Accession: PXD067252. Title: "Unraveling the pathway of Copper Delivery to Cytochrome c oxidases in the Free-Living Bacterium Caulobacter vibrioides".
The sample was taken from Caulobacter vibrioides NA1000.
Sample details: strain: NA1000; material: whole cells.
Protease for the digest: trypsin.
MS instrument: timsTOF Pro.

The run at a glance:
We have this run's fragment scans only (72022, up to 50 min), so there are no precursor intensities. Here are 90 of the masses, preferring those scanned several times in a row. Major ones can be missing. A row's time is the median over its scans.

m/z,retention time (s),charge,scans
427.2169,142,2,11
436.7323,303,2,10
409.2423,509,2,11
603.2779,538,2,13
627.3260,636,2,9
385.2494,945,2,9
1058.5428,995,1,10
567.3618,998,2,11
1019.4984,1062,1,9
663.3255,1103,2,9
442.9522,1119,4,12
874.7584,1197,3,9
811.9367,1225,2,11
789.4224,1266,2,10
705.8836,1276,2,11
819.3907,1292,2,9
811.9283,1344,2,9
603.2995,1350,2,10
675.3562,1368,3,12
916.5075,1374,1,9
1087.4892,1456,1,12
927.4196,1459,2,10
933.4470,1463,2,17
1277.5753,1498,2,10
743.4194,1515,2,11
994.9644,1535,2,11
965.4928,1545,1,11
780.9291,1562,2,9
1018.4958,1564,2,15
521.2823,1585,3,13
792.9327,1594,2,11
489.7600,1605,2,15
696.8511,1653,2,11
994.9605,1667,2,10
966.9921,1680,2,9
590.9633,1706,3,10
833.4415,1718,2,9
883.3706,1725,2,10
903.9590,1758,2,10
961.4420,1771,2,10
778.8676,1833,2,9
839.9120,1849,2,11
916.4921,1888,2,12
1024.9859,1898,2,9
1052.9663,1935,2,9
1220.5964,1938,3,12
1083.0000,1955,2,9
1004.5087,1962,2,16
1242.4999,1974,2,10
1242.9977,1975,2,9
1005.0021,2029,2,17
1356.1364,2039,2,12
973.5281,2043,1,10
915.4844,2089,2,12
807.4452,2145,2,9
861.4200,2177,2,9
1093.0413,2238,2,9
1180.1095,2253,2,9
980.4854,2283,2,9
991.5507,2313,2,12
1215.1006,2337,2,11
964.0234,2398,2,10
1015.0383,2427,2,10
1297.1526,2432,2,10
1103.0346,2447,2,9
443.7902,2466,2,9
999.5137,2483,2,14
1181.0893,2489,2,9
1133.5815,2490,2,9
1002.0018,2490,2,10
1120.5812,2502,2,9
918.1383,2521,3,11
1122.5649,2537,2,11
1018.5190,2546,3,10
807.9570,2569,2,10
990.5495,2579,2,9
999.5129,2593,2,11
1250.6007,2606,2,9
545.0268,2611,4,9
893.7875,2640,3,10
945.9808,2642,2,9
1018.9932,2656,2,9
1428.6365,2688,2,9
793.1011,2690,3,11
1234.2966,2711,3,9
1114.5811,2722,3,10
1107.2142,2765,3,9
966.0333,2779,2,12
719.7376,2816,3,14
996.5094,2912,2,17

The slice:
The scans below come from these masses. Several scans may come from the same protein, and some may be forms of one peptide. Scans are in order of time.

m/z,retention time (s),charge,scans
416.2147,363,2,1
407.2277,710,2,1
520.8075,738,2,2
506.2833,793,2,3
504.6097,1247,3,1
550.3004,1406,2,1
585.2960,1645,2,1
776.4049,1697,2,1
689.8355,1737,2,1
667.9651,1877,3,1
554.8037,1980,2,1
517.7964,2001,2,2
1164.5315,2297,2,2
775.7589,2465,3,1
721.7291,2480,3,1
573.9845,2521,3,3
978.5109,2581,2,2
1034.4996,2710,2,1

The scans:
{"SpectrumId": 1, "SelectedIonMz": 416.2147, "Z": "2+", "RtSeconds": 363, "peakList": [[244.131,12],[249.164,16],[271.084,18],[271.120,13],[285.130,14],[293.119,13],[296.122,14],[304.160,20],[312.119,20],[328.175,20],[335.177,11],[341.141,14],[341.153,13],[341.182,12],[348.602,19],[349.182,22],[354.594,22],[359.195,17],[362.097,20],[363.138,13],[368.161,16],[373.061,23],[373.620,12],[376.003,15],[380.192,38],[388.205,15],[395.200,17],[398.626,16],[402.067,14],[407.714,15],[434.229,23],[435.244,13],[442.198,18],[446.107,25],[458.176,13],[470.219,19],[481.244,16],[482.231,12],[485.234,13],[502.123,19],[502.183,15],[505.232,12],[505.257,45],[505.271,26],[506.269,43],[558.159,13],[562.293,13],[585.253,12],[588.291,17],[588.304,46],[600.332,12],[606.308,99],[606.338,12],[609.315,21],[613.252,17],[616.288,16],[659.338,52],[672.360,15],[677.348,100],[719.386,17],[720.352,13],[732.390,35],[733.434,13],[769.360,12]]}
Proposed sequence: GPATAGETK [0.99]
Annotation: 244.131 -> y_5-H2O++ | 341.182 -> internal PATA | 359.195 -> y_3-H2O+ | 380.192 -> b_5-H2O+ | 434.229 -> y_4+ | 505.257 -> y_5+ | 588.304 -> y_6-H2O+ | 606.308 -> y_6+ | 659.338 -> y_7-H2O+ | 677.348 -> y_7+

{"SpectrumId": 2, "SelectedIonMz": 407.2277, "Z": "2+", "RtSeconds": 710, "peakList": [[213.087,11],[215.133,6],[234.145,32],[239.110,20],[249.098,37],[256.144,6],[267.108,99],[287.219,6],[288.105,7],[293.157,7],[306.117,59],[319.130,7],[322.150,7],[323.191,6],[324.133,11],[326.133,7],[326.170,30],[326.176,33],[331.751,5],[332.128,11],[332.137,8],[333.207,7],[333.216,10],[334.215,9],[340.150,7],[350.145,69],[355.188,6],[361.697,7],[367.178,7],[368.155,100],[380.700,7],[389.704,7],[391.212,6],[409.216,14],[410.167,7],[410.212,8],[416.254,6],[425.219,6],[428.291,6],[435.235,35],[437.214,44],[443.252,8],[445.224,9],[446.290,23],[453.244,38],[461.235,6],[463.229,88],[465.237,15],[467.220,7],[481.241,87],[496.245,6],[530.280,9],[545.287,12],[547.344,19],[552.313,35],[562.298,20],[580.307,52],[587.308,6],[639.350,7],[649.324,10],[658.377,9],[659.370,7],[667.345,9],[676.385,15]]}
Proposed sequence: HETIVSK [0.99]
Annotation: 234.145 -> y_2+ | 239.110 -> a_2+ | 249.098 -> b_2-H2O+ | 267.108 -> b_2+ | 333.216 -> y_3+ | 350.145 -> b_3-H2O+ | 368.155 -> b_3+ | 428.291 -> y_4-H2O+ | 443.252 -> internal ETIV | 446.290 -> y_4+ | 453.244 -> a_4+ | 463.229 -> b_4-H2O+ | 481.241 -> b_4+ | 547.344 -> y_5+ | 552.313 -> a_5+ | 562.298 -> b_5-H2O+ | 580.307 -> b_5+ | 649.324 -> b_6-H2O+ | 658.377 -> y_6-H2O+ | 659.370 -> y_6-NH3+ | 667.345 -> b_6+ | 676.385 -> y_6+

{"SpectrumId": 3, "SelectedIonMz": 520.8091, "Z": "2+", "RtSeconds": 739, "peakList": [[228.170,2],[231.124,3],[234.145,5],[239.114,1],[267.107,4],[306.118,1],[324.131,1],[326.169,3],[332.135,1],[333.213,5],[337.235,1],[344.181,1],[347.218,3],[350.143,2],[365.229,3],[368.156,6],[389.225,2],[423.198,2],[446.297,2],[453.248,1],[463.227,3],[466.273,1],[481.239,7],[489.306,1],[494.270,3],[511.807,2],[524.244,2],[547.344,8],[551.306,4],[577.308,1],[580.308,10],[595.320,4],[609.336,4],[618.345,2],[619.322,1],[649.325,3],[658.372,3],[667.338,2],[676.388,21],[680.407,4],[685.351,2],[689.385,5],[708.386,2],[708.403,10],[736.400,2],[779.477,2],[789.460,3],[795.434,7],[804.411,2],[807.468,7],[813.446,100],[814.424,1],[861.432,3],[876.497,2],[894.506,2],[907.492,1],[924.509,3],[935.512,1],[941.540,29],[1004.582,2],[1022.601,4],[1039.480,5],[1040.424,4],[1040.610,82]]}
Against scan 2, the neutral mass is about 227.16 Da heavier. Recurring here: scan 2's y_2+, y_3+, y_4+, y_5+ and y_6+. Moved by the same mass: that scan's b_2+ to 494.270 (b_4+ here), b_3+ to 595.320 (b_5+ here), b_4+ to 708.403 (b_6+ here), b_5+ to 807.468 (b_7+ here), b_6+ to 894.506 (b_8+ here).
Proposed sequence: VKHETIVSK [0.99]
Annotation: 228.170 -> b_2+ | 234.145 -> y_2+ | 239.114 -> internal HE-CO | 267.107 -> internal HE | 326.169 -> internal ETI-H2O | 333.213 -> y_3+ | 337.235 -> a_3+ | 344.181 -> internal ETI | 347.218 -> b_3-H2O+ | 350.143 -> internal HET-H2O | 365.229 -> b_3+ | 368.156 -> internal HET | 446.297 -> y_4+ | 466.273 -> a_4+ | 481.239 -> internal HETI | 494.270 -> b_4+ | 511.807 -> prec-H2O++ | 547.344 -> y_5+ | 577.308 -> b_5-H2O+ | 595.320 -> b_5+ | 658.372 -> y_6-H2O+ | 676.388 -> y_6+ | 680.407 -> a_6+ | 708.403 -> b_6+ | 779.477 -> a_7+ | 789.460 -> b_7-H2O+ | 795.434 -> y_7-H2O+ | 807.468 -> b_7+ | 813.446 -> y_7+ | 876.497 -> b_8-H2O+ | 894.506 -> b_8+ | 924.509 -> y_8-NH3+ | 941.540 -> y_8+ | 1040.610 -> prec+

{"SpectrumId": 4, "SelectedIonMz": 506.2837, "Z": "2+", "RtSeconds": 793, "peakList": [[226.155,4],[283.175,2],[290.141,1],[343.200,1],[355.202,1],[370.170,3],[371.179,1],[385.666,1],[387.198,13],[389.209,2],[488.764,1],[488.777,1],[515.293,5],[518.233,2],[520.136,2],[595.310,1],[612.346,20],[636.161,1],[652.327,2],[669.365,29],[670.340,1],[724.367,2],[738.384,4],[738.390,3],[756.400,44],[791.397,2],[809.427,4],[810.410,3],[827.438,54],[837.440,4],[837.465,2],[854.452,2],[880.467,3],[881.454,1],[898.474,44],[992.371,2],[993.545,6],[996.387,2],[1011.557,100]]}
Proposed sequence: LAASGPKPDR [0.99]
Annotation: 226.155 -> internal PK | 283.175 -> internal GPK | 343.200 -> b_4+ | 370.170 -> y_3-NH3+ | 387.198 -> y_3+ | 515.293 -> y_4+ | 612.346 -> y_5+ | 669.365 -> y_6+ | 738.390 -> y_7-H2O+ | 756.400 -> y_7+ | 809.427 -> y_8-H2O+ | 810.410 -> y_8-NH3+ | 827.438 -> y_8+ | 837.440 -> b_9+ | 880.467 -> y_9-H2O+ | 881.454 -> y_9-NH3+ | 898.474 -> y_9+ | 1011.557 -> prec+

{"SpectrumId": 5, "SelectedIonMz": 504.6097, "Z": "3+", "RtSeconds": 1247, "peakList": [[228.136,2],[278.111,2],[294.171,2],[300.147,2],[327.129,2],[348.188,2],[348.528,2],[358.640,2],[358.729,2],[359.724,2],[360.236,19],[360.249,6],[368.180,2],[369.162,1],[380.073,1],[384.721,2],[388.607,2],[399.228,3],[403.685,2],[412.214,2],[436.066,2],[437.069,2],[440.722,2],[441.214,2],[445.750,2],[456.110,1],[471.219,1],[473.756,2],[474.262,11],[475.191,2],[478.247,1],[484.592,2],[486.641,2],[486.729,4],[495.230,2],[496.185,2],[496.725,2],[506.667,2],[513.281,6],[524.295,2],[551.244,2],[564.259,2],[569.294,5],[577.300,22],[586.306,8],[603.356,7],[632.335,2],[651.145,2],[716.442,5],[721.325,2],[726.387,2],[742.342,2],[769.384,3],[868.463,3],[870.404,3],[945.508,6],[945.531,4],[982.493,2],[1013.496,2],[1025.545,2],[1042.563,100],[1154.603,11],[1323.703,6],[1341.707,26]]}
Proposed sequence: AVGLEPGGDLKDGKR [0.99]
Annotation: 228.136 -> b_3+ | 327.129 -> internal PGGD | 358.729 -> y_6++ | 360.236 -> y_3+ | 577.300 -> y_11-H2O++ | 586.306 -> y_11++ | 603.356 -> y_5+ | 716.442 -> y_6+ | 945.508 -> y_9+ | 1025.545 -> y_10-NH3+ | 1042.563 -> y_10+ | 1323.703 -> y_13-H2O+ | 1341.707 -> y_13+

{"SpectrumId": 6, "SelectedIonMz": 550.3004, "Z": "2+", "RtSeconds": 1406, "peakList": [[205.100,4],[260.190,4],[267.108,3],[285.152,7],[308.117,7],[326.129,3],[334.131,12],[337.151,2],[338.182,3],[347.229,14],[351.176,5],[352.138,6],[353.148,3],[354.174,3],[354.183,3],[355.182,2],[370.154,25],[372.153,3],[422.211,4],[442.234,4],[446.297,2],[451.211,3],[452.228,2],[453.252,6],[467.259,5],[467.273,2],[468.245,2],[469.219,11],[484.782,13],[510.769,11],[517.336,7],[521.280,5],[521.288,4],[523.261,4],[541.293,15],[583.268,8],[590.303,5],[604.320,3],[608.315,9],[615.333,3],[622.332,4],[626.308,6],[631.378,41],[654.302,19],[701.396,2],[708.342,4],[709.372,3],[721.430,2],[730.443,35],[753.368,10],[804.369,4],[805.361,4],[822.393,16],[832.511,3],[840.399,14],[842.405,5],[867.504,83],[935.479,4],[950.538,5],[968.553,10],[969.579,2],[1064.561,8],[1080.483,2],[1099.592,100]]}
Proposed sequence: MTHVNAVSIK [0.99]
Annotation: 205.100 -> a_2+ | 338.182 -> internal THV | 347.229 -> y_3+ | 351.176 -> internal HVN | 352.138 -> b_3-H2O+ | 370.154 -> b_3+ | 422.211 -> internal HVNA | 446.297 -> y_4+ | 451.211 -> b_4-H2O+ | 452.228 -> internal THVN | 468.245 -> b_9-H2O++ | 469.219 -> b_4+ | 484.782 -> y_9++ | 517.336 -> y_5+ | 541.293 -> prec-H2O++ | 583.268 -> b_5+ | 626.308 -> a_6+ | 631.378 -> y_6+ | 654.302 -> b_6+ | 730.443 -> y_7+ | 753.368 -> b_7+ | 822.393 -> b_8-H2O+ | 840.399 -> b_8+ | 867.504 -> y_8+ | 935.479 -> b_9-H2O+ | 950.538 -> y_9-H2O+ | 968.553 -> y_9+ | 1099.592 -> prec+

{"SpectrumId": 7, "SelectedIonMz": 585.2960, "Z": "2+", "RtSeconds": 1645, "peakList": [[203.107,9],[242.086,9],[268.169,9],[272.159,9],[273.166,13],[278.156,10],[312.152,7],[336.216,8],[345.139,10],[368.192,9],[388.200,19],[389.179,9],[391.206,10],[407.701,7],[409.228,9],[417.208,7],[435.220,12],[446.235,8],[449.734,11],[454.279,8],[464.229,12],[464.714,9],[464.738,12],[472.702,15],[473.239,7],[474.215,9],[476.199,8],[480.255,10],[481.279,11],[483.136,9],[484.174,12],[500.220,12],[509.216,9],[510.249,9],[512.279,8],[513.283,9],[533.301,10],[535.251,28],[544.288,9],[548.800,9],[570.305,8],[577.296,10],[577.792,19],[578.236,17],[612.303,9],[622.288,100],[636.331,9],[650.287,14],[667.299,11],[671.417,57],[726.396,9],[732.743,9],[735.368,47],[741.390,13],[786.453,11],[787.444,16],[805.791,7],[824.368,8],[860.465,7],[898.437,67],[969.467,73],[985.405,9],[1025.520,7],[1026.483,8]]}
Proposed sequence: TVAYISEQMK [0.99]
Annotation: 272.159 -> b_3+ | 278.156 -> y_2+ | 345.139 -> internal SEQ | 368.192 -> y_6++ | 388.200 -> y_3-H2O+ | 389.179 -> y_3-NH3+ | 417.208 -> b_4-H2O+ | 435.220 -> b_4+ | 535.251 -> y_4+ | 622.288 -> y_5+ | 735.368 -> y_6+ | 898.437 -> y_7+ | 969.467 -> y_8+

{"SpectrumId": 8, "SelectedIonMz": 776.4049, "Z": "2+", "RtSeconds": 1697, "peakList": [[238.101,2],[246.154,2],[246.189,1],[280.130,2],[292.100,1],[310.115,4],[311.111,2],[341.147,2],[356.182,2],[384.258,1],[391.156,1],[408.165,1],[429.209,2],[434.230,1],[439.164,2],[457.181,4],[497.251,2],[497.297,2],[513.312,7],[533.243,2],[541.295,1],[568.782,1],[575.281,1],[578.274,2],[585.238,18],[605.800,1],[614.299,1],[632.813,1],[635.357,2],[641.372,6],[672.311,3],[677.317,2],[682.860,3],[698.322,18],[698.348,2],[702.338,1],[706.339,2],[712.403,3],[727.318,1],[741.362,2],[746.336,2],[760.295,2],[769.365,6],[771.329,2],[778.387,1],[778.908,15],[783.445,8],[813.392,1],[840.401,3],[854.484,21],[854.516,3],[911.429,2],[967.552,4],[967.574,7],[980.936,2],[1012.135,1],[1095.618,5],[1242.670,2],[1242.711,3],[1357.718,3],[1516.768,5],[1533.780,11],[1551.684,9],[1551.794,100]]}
Proposed sequence: GHDFQIAAAQPAVAR [0.99]
Annotation: 246.154 -> y_2+ | 292.100 -> b_3-H2O+ | 310.115 -> b_3+ | 439.164 -> b_4-H2O+ | 457.181 -> b_4+ | 513.312 -> y_5+ | 568.782 -> b_11++ | 585.238 -> b_5+ | 641.372 -> y_6+ | 698.322 -> b_6+ | 712.403 -> y_7+ | 741.362 -> a_7+ | 769.365 -> b_7+ | 783.445 -> y_8+ | 840.401 -> b_8+ | 854.484 -> y_9+ | 911.429 -> b_9+ | 967.574 -> y_10+ | 1095.618 -> y_11+ | 1242.711 -> y_12+ | 1357.718 -> y_13+ | 1551.794 -> prec+

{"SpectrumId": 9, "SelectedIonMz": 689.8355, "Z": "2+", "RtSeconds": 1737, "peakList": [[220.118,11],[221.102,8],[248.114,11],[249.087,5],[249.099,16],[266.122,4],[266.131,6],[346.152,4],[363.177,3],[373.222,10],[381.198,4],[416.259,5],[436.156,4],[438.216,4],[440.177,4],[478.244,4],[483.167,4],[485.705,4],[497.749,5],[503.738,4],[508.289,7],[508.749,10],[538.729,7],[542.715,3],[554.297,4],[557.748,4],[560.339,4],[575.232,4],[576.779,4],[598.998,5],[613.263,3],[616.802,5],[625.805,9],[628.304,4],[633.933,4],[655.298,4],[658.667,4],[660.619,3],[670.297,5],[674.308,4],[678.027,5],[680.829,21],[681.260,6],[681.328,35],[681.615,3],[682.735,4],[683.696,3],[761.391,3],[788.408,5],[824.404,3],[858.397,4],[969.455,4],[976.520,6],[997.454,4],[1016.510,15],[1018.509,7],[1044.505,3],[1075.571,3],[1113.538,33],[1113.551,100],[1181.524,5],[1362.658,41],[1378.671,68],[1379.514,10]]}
Proposed sequence: QHPPMEGWIQR [0.98]
Annotation: 248.114 -> b_2-H2O+ | 249.099 -> b_2-NH3+ | 266.122 -> b_2+ | 346.152 -> b_3-NH3+ | 363.177 -> b_3+ | 416.259 -> y_3+ | 508.749 -> y_8++ | 616.802 -> y_10-H2O++ | 625.805 -> y_10++ | 680.829 -> prec-H2O++ | 681.328 -> prec-NH3++ | 788.408 -> y_6+ | 1016.510 -> y_8+ | 1113.551 -> y_9+ | 1378.671 -> prec+

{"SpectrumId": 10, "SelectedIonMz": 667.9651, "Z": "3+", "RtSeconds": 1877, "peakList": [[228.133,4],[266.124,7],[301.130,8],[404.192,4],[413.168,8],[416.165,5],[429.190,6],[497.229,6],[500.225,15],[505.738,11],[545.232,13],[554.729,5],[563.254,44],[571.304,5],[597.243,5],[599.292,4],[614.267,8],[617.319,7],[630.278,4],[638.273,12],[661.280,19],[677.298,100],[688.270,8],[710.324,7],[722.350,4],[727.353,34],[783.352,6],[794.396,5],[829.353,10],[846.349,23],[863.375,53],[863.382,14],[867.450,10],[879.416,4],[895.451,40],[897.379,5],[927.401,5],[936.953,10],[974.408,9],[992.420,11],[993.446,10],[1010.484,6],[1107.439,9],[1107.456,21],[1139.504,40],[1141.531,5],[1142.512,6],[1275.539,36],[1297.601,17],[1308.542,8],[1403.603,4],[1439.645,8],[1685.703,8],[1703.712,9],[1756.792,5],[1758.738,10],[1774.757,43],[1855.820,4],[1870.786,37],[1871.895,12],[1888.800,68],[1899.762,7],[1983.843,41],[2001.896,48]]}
Proposed sequence: INAYHQPADEWNDSWR [0.99]
Annotation: 228.133 -> b_2+ | 266.124 -> internal HQ | 301.130 -> internal YH | 404.192 -> b_7-NH3++ | 413.168 -> internal PADE | 429.190 -> internal YHQ | 497.229 -> b_9-NH3++ | 500.225 -> internal AYHQ | 505.738 -> b_9++ | 545.232 -> y_8-H2O++ | 563.254 -> y_4+ | 599.292 -> b_5+ | 638.273 -> y_10++ | 677.298 -> y_5+ | 710.324 -> b_6-NH3+ | 727.353 -> b_6+ | 846.349 -> y_6-NH3+ | 863.382 -> y_6+ | 867.450 -> a_8+ | 895.451 -> b_8+ | 974.408 -> y_7-H2O+ | 992.420 -> y_7+ | 993.446 -> b_9-NH3+ | 1010.484 -> b_9+ | 1107.456 -> y_8+ | 1139.504 -> b_10+ | 1275.539 -> y_10+ | 1308.542 -> b_11-NH3+ | 1403.603 -> y_11+ | 1439.645 -> b_12+ | 1685.703 -> y_13-H2O+ | 1703.712 -> y_13+ | 1774.757 -> y_14+ | 1870.786 -> y_15-H2O+ | 1888.800 -> y_15+ | 2001.896 -> prec+

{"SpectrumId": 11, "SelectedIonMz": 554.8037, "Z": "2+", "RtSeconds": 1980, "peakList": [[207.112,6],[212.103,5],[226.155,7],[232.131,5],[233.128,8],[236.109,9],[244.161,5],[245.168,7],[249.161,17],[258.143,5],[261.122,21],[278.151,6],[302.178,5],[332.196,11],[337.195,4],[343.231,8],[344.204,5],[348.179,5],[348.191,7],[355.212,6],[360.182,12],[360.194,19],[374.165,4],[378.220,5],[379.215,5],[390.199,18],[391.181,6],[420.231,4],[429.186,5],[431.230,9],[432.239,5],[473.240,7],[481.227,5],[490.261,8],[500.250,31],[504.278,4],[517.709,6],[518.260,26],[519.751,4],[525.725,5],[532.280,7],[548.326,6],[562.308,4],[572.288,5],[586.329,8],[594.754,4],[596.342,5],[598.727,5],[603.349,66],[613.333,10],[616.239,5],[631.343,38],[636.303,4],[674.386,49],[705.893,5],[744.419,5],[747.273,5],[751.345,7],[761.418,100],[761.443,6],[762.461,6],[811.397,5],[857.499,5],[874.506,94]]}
Proposed sequence: AYLSAPYVPK [0.99]
Annotation: 207.112 -> a_2+ | 226.155 -> y_2-H2O+ | 233.128 -> internal PY-CO | 261.122 -> internal PY | 302.178 -> y_5++ | 343.231 -> y_3+ | 348.191 -> b_3+ | 360.194 -> internal PYV | 431.230 -> internal APYV | 603.349 -> y_5+ | 674.386 -> y_6+ | 761.418 -> y_7+ | 874.506 -> y_8+

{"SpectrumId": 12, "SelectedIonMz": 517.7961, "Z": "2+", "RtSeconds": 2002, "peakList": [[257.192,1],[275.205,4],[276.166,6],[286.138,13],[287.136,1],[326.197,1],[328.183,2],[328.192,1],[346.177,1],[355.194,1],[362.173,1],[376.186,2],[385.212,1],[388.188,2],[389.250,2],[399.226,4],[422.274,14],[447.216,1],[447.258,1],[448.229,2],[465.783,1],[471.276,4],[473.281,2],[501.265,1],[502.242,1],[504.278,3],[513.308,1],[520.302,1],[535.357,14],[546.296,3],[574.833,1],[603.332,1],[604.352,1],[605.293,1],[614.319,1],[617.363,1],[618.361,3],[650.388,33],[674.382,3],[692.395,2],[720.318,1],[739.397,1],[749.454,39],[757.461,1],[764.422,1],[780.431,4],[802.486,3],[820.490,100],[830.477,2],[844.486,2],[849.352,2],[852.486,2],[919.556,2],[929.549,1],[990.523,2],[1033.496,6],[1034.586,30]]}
Proposed sequence: DVAVDLFKK [0.99]
Annotation: 275.205 -> y_2+ | 286.138 -> b_3+ | 328.183 -> internal VDL | 376.186 -> internal DLF | 385.212 -> b_4+ | 389.250 -> internal LFK | 422.274 -> y_3+ | 504.278 -> internal DLFK | 535.357 -> y_4+ | 650.388 -> y_5+ | 749.454 -> y_6+ | 802.486 -> y_7-H2O+ | 820.490 -> y_7+ | 919.556 -> y_8+ | 1034.586 -> prec+

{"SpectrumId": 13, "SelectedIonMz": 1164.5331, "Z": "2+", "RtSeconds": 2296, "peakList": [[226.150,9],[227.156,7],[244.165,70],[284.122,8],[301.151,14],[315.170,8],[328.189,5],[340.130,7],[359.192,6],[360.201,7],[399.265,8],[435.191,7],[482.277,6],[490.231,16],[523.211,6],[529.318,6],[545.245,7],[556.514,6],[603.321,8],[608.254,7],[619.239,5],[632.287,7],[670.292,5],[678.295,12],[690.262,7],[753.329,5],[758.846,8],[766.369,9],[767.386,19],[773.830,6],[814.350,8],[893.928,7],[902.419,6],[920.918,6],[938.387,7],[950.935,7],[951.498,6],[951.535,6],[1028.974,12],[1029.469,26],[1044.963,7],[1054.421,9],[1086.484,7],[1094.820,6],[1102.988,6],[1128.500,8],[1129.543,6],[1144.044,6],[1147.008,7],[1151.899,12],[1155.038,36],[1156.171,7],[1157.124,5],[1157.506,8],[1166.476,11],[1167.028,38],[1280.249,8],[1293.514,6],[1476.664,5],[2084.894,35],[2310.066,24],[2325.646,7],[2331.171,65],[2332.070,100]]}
Proposed sequence: VGDGVDYTMDHSTAIYLMDPK [0.90]
Annotation: 244.165 -> y_2+ | 359.192 -> y_3+ | 490.231 -> y_4+ | 603.321 -> y_5+ | 766.369 -> y_6+ | 938.387 -> b_9+ | 950.935 -> y_16++ | 1028.974 -> y_18++ | 1029.469 -> y_18++ isotope | 1086.484 -> y_19++ | 2084.894 -> b_19+

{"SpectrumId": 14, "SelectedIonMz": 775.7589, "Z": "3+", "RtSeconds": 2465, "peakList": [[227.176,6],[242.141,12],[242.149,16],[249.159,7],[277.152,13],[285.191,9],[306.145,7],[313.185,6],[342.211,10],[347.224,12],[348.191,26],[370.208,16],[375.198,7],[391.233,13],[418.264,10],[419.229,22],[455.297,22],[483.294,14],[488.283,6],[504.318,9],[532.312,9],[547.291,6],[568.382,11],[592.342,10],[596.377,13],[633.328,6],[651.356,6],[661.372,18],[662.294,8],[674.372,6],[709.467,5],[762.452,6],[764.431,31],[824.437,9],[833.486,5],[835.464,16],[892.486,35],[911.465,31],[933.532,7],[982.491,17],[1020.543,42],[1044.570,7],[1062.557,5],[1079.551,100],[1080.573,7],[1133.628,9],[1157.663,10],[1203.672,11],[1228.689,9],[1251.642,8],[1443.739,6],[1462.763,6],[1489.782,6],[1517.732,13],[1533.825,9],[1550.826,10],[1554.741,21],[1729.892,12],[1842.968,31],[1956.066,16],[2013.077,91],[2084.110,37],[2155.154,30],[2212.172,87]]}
Proposed sequence: LGAAGLLIVHETAPASYGWATVK [0.99]
Annotation: 227.176 -> internal LL | 242.149 -> b_3+ | 285.191 -> a_4+ | 313.185 -> b_4+ | 342.211 -> a_5+ | 347.224 -> y_3+ | 370.208 -> b_5+ | 418.264 -> y_4+ | 455.297 -> a_6+ | 483.294 -> b_6+ | 568.382 -> a_7+ | 596.377 -> b_7+ | 661.372 -> y_6+ | 662.294 -> internal PASYGW | 709.467 -> b_8+ | 824.437 -> y_7+ | 911.465 -> y_8+ | 982.491 -> y_9+ | 1079.551 -> y_10+ | 1157.663 -> b_12-H2O+ | 1228.689 -> b_13-H2O+ | 1251.642 -> y_12+ | 1517.732 -> y_14+ | 1729.892 -> y_16+ | 1842.968 -> y_17+ | 1956.066 -> y_18+ | 2013.077 -> y_19+ | 2084.110 -> y_20+ | 2155.154 -> y_21+ | 2212.172 -> y_22+
Further peaks fit a co-eluting peptide: IYAALQGAYLLEAR (2+), giving 277.152 -> b_2+ | 348.191 -> b_3+ | 375.198 -> y_3+ | 419.229 -> b_4+ | 488.283 -> y_4+ | 532.312 -> b_5+ | 764.431 -> y_6+ | 835.464 -> y_7+ | 892.486 -> y_8+ | 1020.543 -> y_9+ | 1133.628 -> y_10+

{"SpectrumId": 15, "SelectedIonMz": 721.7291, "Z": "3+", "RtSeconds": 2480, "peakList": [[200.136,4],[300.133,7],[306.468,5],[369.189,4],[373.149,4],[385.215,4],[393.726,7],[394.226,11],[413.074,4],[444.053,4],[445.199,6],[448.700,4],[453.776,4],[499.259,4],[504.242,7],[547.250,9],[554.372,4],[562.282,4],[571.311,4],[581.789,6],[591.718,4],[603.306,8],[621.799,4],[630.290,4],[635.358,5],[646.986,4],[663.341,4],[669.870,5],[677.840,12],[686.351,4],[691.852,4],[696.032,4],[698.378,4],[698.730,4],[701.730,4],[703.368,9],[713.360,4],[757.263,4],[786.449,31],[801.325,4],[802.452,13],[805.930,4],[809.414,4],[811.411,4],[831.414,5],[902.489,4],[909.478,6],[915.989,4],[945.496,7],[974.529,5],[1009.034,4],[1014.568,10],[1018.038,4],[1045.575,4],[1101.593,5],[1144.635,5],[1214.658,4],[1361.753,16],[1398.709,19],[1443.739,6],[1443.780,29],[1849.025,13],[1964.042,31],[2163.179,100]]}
Proposed sequence: AKDFQIVFISIDPARDTVK [0.99]
Annotation: 200.136 -> b_2+ | 385.215 -> y_7-NH3++ | 393.726 -> y_7++ | 445.199 -> b_4-NH3+ | 504.242 -> internal DFQI | 686.351 -> b_6-NH3+ | 703.368 -> b_6+ | 786.449 -> y_7+ | 802.452 -> b_7+ | 1009.034 -> b_18++ | 1014.568 -> y_9+ | 1045.575 -> b_9-NH3+ | 1101.593 -> y_10+ | 1214.658 -> y_11+ | 1361.753 -> y_12+ | 1443.780 -> y_13-NH3+ | 1849.025 -> y_16+ | 1964.042 -> y_17+ | 2163.179 -> prec+

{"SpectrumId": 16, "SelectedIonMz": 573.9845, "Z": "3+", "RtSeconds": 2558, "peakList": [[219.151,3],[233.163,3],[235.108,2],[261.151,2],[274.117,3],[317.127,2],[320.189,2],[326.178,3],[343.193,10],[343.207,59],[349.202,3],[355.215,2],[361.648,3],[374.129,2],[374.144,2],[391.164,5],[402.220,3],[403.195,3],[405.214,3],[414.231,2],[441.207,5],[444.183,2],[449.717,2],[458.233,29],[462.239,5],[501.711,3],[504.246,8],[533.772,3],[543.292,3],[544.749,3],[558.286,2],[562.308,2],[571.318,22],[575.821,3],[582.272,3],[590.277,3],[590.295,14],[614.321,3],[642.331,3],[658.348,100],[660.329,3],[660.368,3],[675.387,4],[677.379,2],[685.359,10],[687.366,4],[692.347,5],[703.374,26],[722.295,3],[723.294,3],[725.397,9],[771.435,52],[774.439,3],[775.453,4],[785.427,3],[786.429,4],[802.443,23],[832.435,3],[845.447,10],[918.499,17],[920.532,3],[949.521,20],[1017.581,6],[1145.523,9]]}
Compared with scan 15, the neutral mass is about 443.23 Da lighter. Recurring here: that scan's b_6+ and b_7+. Shifted by that mass: that scan's y_7+ to 343.207 (y_3+ here), y_10+ to 658.348 (y_6+ here), y_11+ to 771.435 (y_7+ here), y_12+ to 918.499 (y_8+ here).
Proposed sequence: AKDFQIVFISIDPAR [0.99]
Annotation: 326.178 -> y_3-NH3+ | 343.207 -> y_3+ | 441.207 -> y_4-NH3+ | 458.233 -> y_4+ | 462.239 -> b_4+ | 504.246 -> internal DFQI | 571.318 -> y_5+ | 590.295 -> b_5+ | 658.348 -> y_6+ | 685.359 -> b_6-H2O+ | 703.374 -> b_6+ | 771.435 -> y_7+ | 785.427 -> b_7-NH3+ | 802.443 -> b_7+ | 918.499 -> y_8+ | 949.521 -> b_8+ | 1017.581 -> y_9+

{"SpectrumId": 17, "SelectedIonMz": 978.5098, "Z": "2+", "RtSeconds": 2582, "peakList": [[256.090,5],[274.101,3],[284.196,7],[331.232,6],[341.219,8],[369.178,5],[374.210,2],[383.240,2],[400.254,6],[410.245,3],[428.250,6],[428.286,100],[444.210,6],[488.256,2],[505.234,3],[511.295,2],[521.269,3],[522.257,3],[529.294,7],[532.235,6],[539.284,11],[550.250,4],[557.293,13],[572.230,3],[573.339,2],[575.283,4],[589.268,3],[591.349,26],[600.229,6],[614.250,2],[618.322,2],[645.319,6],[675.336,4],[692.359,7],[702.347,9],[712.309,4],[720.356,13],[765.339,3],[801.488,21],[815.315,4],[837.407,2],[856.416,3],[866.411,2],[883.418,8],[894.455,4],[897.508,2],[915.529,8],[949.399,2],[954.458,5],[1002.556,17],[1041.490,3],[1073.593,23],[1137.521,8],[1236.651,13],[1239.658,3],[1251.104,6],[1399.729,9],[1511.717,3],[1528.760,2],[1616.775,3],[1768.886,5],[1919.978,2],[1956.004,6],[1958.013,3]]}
Proposed sequence: GLLGSEYYASNPLYPLAK [0.99]
Annotation: 274.101 -> internal GSE | 284.196 -> b_3+ | 331.232 -> y_3+ | 341.219 -> b_4+ | 374.210 -> internal PLY | 400.254 -> a_5+ | 410.245 -> b_5-H2O+ | 428.250 -> b_5+ | 428.286 -> y_4+ | 529.294 -> a_6+ | 539.284 -> b_6-H2O+ | 557.293 -> b_6+ | 591.349 -> y_5+ | 692.359 -> a_7+ | 702.347 -> b_7-H2O+ | 720.356 -> b_7+ | 801.488 -> y_7+ | 883.418 -> b_8+ | 915.529 -> y_8+ | 954.458 -> b_9+ | 1002.556 -> y_9+ | 1041.490 -> b_10+ | 1073.593 -> y_10+ | 1137.521 -> b_11-H2O+ | 1236.651 -> y_11+ | 1399.729 -> y_12+ | 1511.717 -> b_14-NH3+ | 1768.886 -> y_16-NH3+ | 1956.004 -> prec+

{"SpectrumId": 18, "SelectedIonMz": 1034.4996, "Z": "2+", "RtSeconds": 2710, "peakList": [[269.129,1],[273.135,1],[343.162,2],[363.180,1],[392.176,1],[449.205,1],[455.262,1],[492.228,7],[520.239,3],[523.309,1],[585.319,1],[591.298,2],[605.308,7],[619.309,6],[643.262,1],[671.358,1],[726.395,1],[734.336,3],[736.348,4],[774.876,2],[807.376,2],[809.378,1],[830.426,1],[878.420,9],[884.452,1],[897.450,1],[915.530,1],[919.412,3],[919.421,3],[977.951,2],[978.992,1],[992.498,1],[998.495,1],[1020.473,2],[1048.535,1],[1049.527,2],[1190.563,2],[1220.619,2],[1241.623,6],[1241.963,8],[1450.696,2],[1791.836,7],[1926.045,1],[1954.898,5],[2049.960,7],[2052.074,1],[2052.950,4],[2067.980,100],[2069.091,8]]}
Proposed sequence: IYN(+0.98)GAVDNATGIAAMLEMGR [0.99]
Annotation: 343.162 -> internal N(+0.98)GAV | 363.180 -> y_3+ | 392.176 -> b_3+ | 449.205 -> b_4+ | 492.228 -> y_4+ | 520.239 -> b_5+ | 605.308 -> y_5+ | 619.309 -> b_6+ | 734.336 -> b_7+ | 736.348 -> y_6+ | 774.876 -> y_15++ | 807.376 -> y_7+ | 878.420 -> y_8+ | 919.412 -> b_9+ | 977.951 -> y_19++ | 1020.473 -> b_10+ | 1048.535 -> y_10+ | 1190.563 -> b_12+ | 1220.619 -> y_12+ | 1791.836 -> y_18+ | 1954.898 -> y_19+ | 2067.980 -> prec+

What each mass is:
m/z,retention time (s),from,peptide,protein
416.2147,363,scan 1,GPATAGETK,M28-family zinc peptidase (A0A0H3CE84)
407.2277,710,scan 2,HETIVSK,M28-family zinc peptidase (A0A0H3CE84)
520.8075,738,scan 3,VKHETIVSK,M28-family zinc peptidase (A0A0H3CE84)
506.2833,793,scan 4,LAASGPKPDR,M28-family zinc peptidase (A0A0H3CE84)
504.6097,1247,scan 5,AVGLEPGGDLKDGKR,M28-family zinc peptidase (A0A0H3CE84)
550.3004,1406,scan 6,MTHVNAVSIK,M28-family zinc peptidase (A0A0H3CE84)
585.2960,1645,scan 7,TVAYISEQMK,M28-family zinc peptidase (A0A0H3CE84)
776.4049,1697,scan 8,GHDFQIAAAQPAVAR,moaA
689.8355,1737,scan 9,QHPPMEGWIQR,M28-family zinc peptidase (A0A0H3CE84)
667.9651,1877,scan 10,INAYHQPADEWNDSWR,M28-family zinc peptidase (A0A0H3CE84)
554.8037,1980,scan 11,AYLSAPYVPK,SCO1/SenC family protein (A0A0H3C446)
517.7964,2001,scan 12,DVAVDLFKK,M28-family zinc peptidase (A0A0H3CE84)
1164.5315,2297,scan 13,VGDGVDYTMDHSTAIYLMDPK,SCO1/SenC family protein (A0A0H3C446)
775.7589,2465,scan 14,LGAAGLLIVHETAPASYGWATVK,M28-family zinc peptidase (A0A0H3CE84)
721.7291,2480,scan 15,AKDFQIVFISIDPARDTVK,SCO1/SenC family protein (A0A0H3C446)
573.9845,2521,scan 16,AKDFQIVFISIDPAR,SCO1/SenC family protein (A0A0H3C446)
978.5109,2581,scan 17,GLLGSEYYASNPLYPLAK,M28-family zinc peptidase (A0A0H3CE84)
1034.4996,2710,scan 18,IYN(+0.98)GAVDNATGIAAMLEMGR,M28-family zinc peptidase (A0A0H3CE84)

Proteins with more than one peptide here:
- Scans 1, 2, 3, 4, 5, 6, 7, 9, 10, 12, 14, 17 and 18: 13 peptides of M28-family zinc peptidase (CCNA_03205, A0A0H3CE84). These scans cover residues 46-79, 121-130, 198-220, 238-257, 290-298, 335-364, 377-394 and 490-505 of its 550 residues.
- Scans 11, 13, 15 and 16: 4 peptides of SCO1/SenC family protein (CCNA_00249, A0A0H3C446). These scans cover residues 92-110, 114-123 and 149-169 of its 196 residues.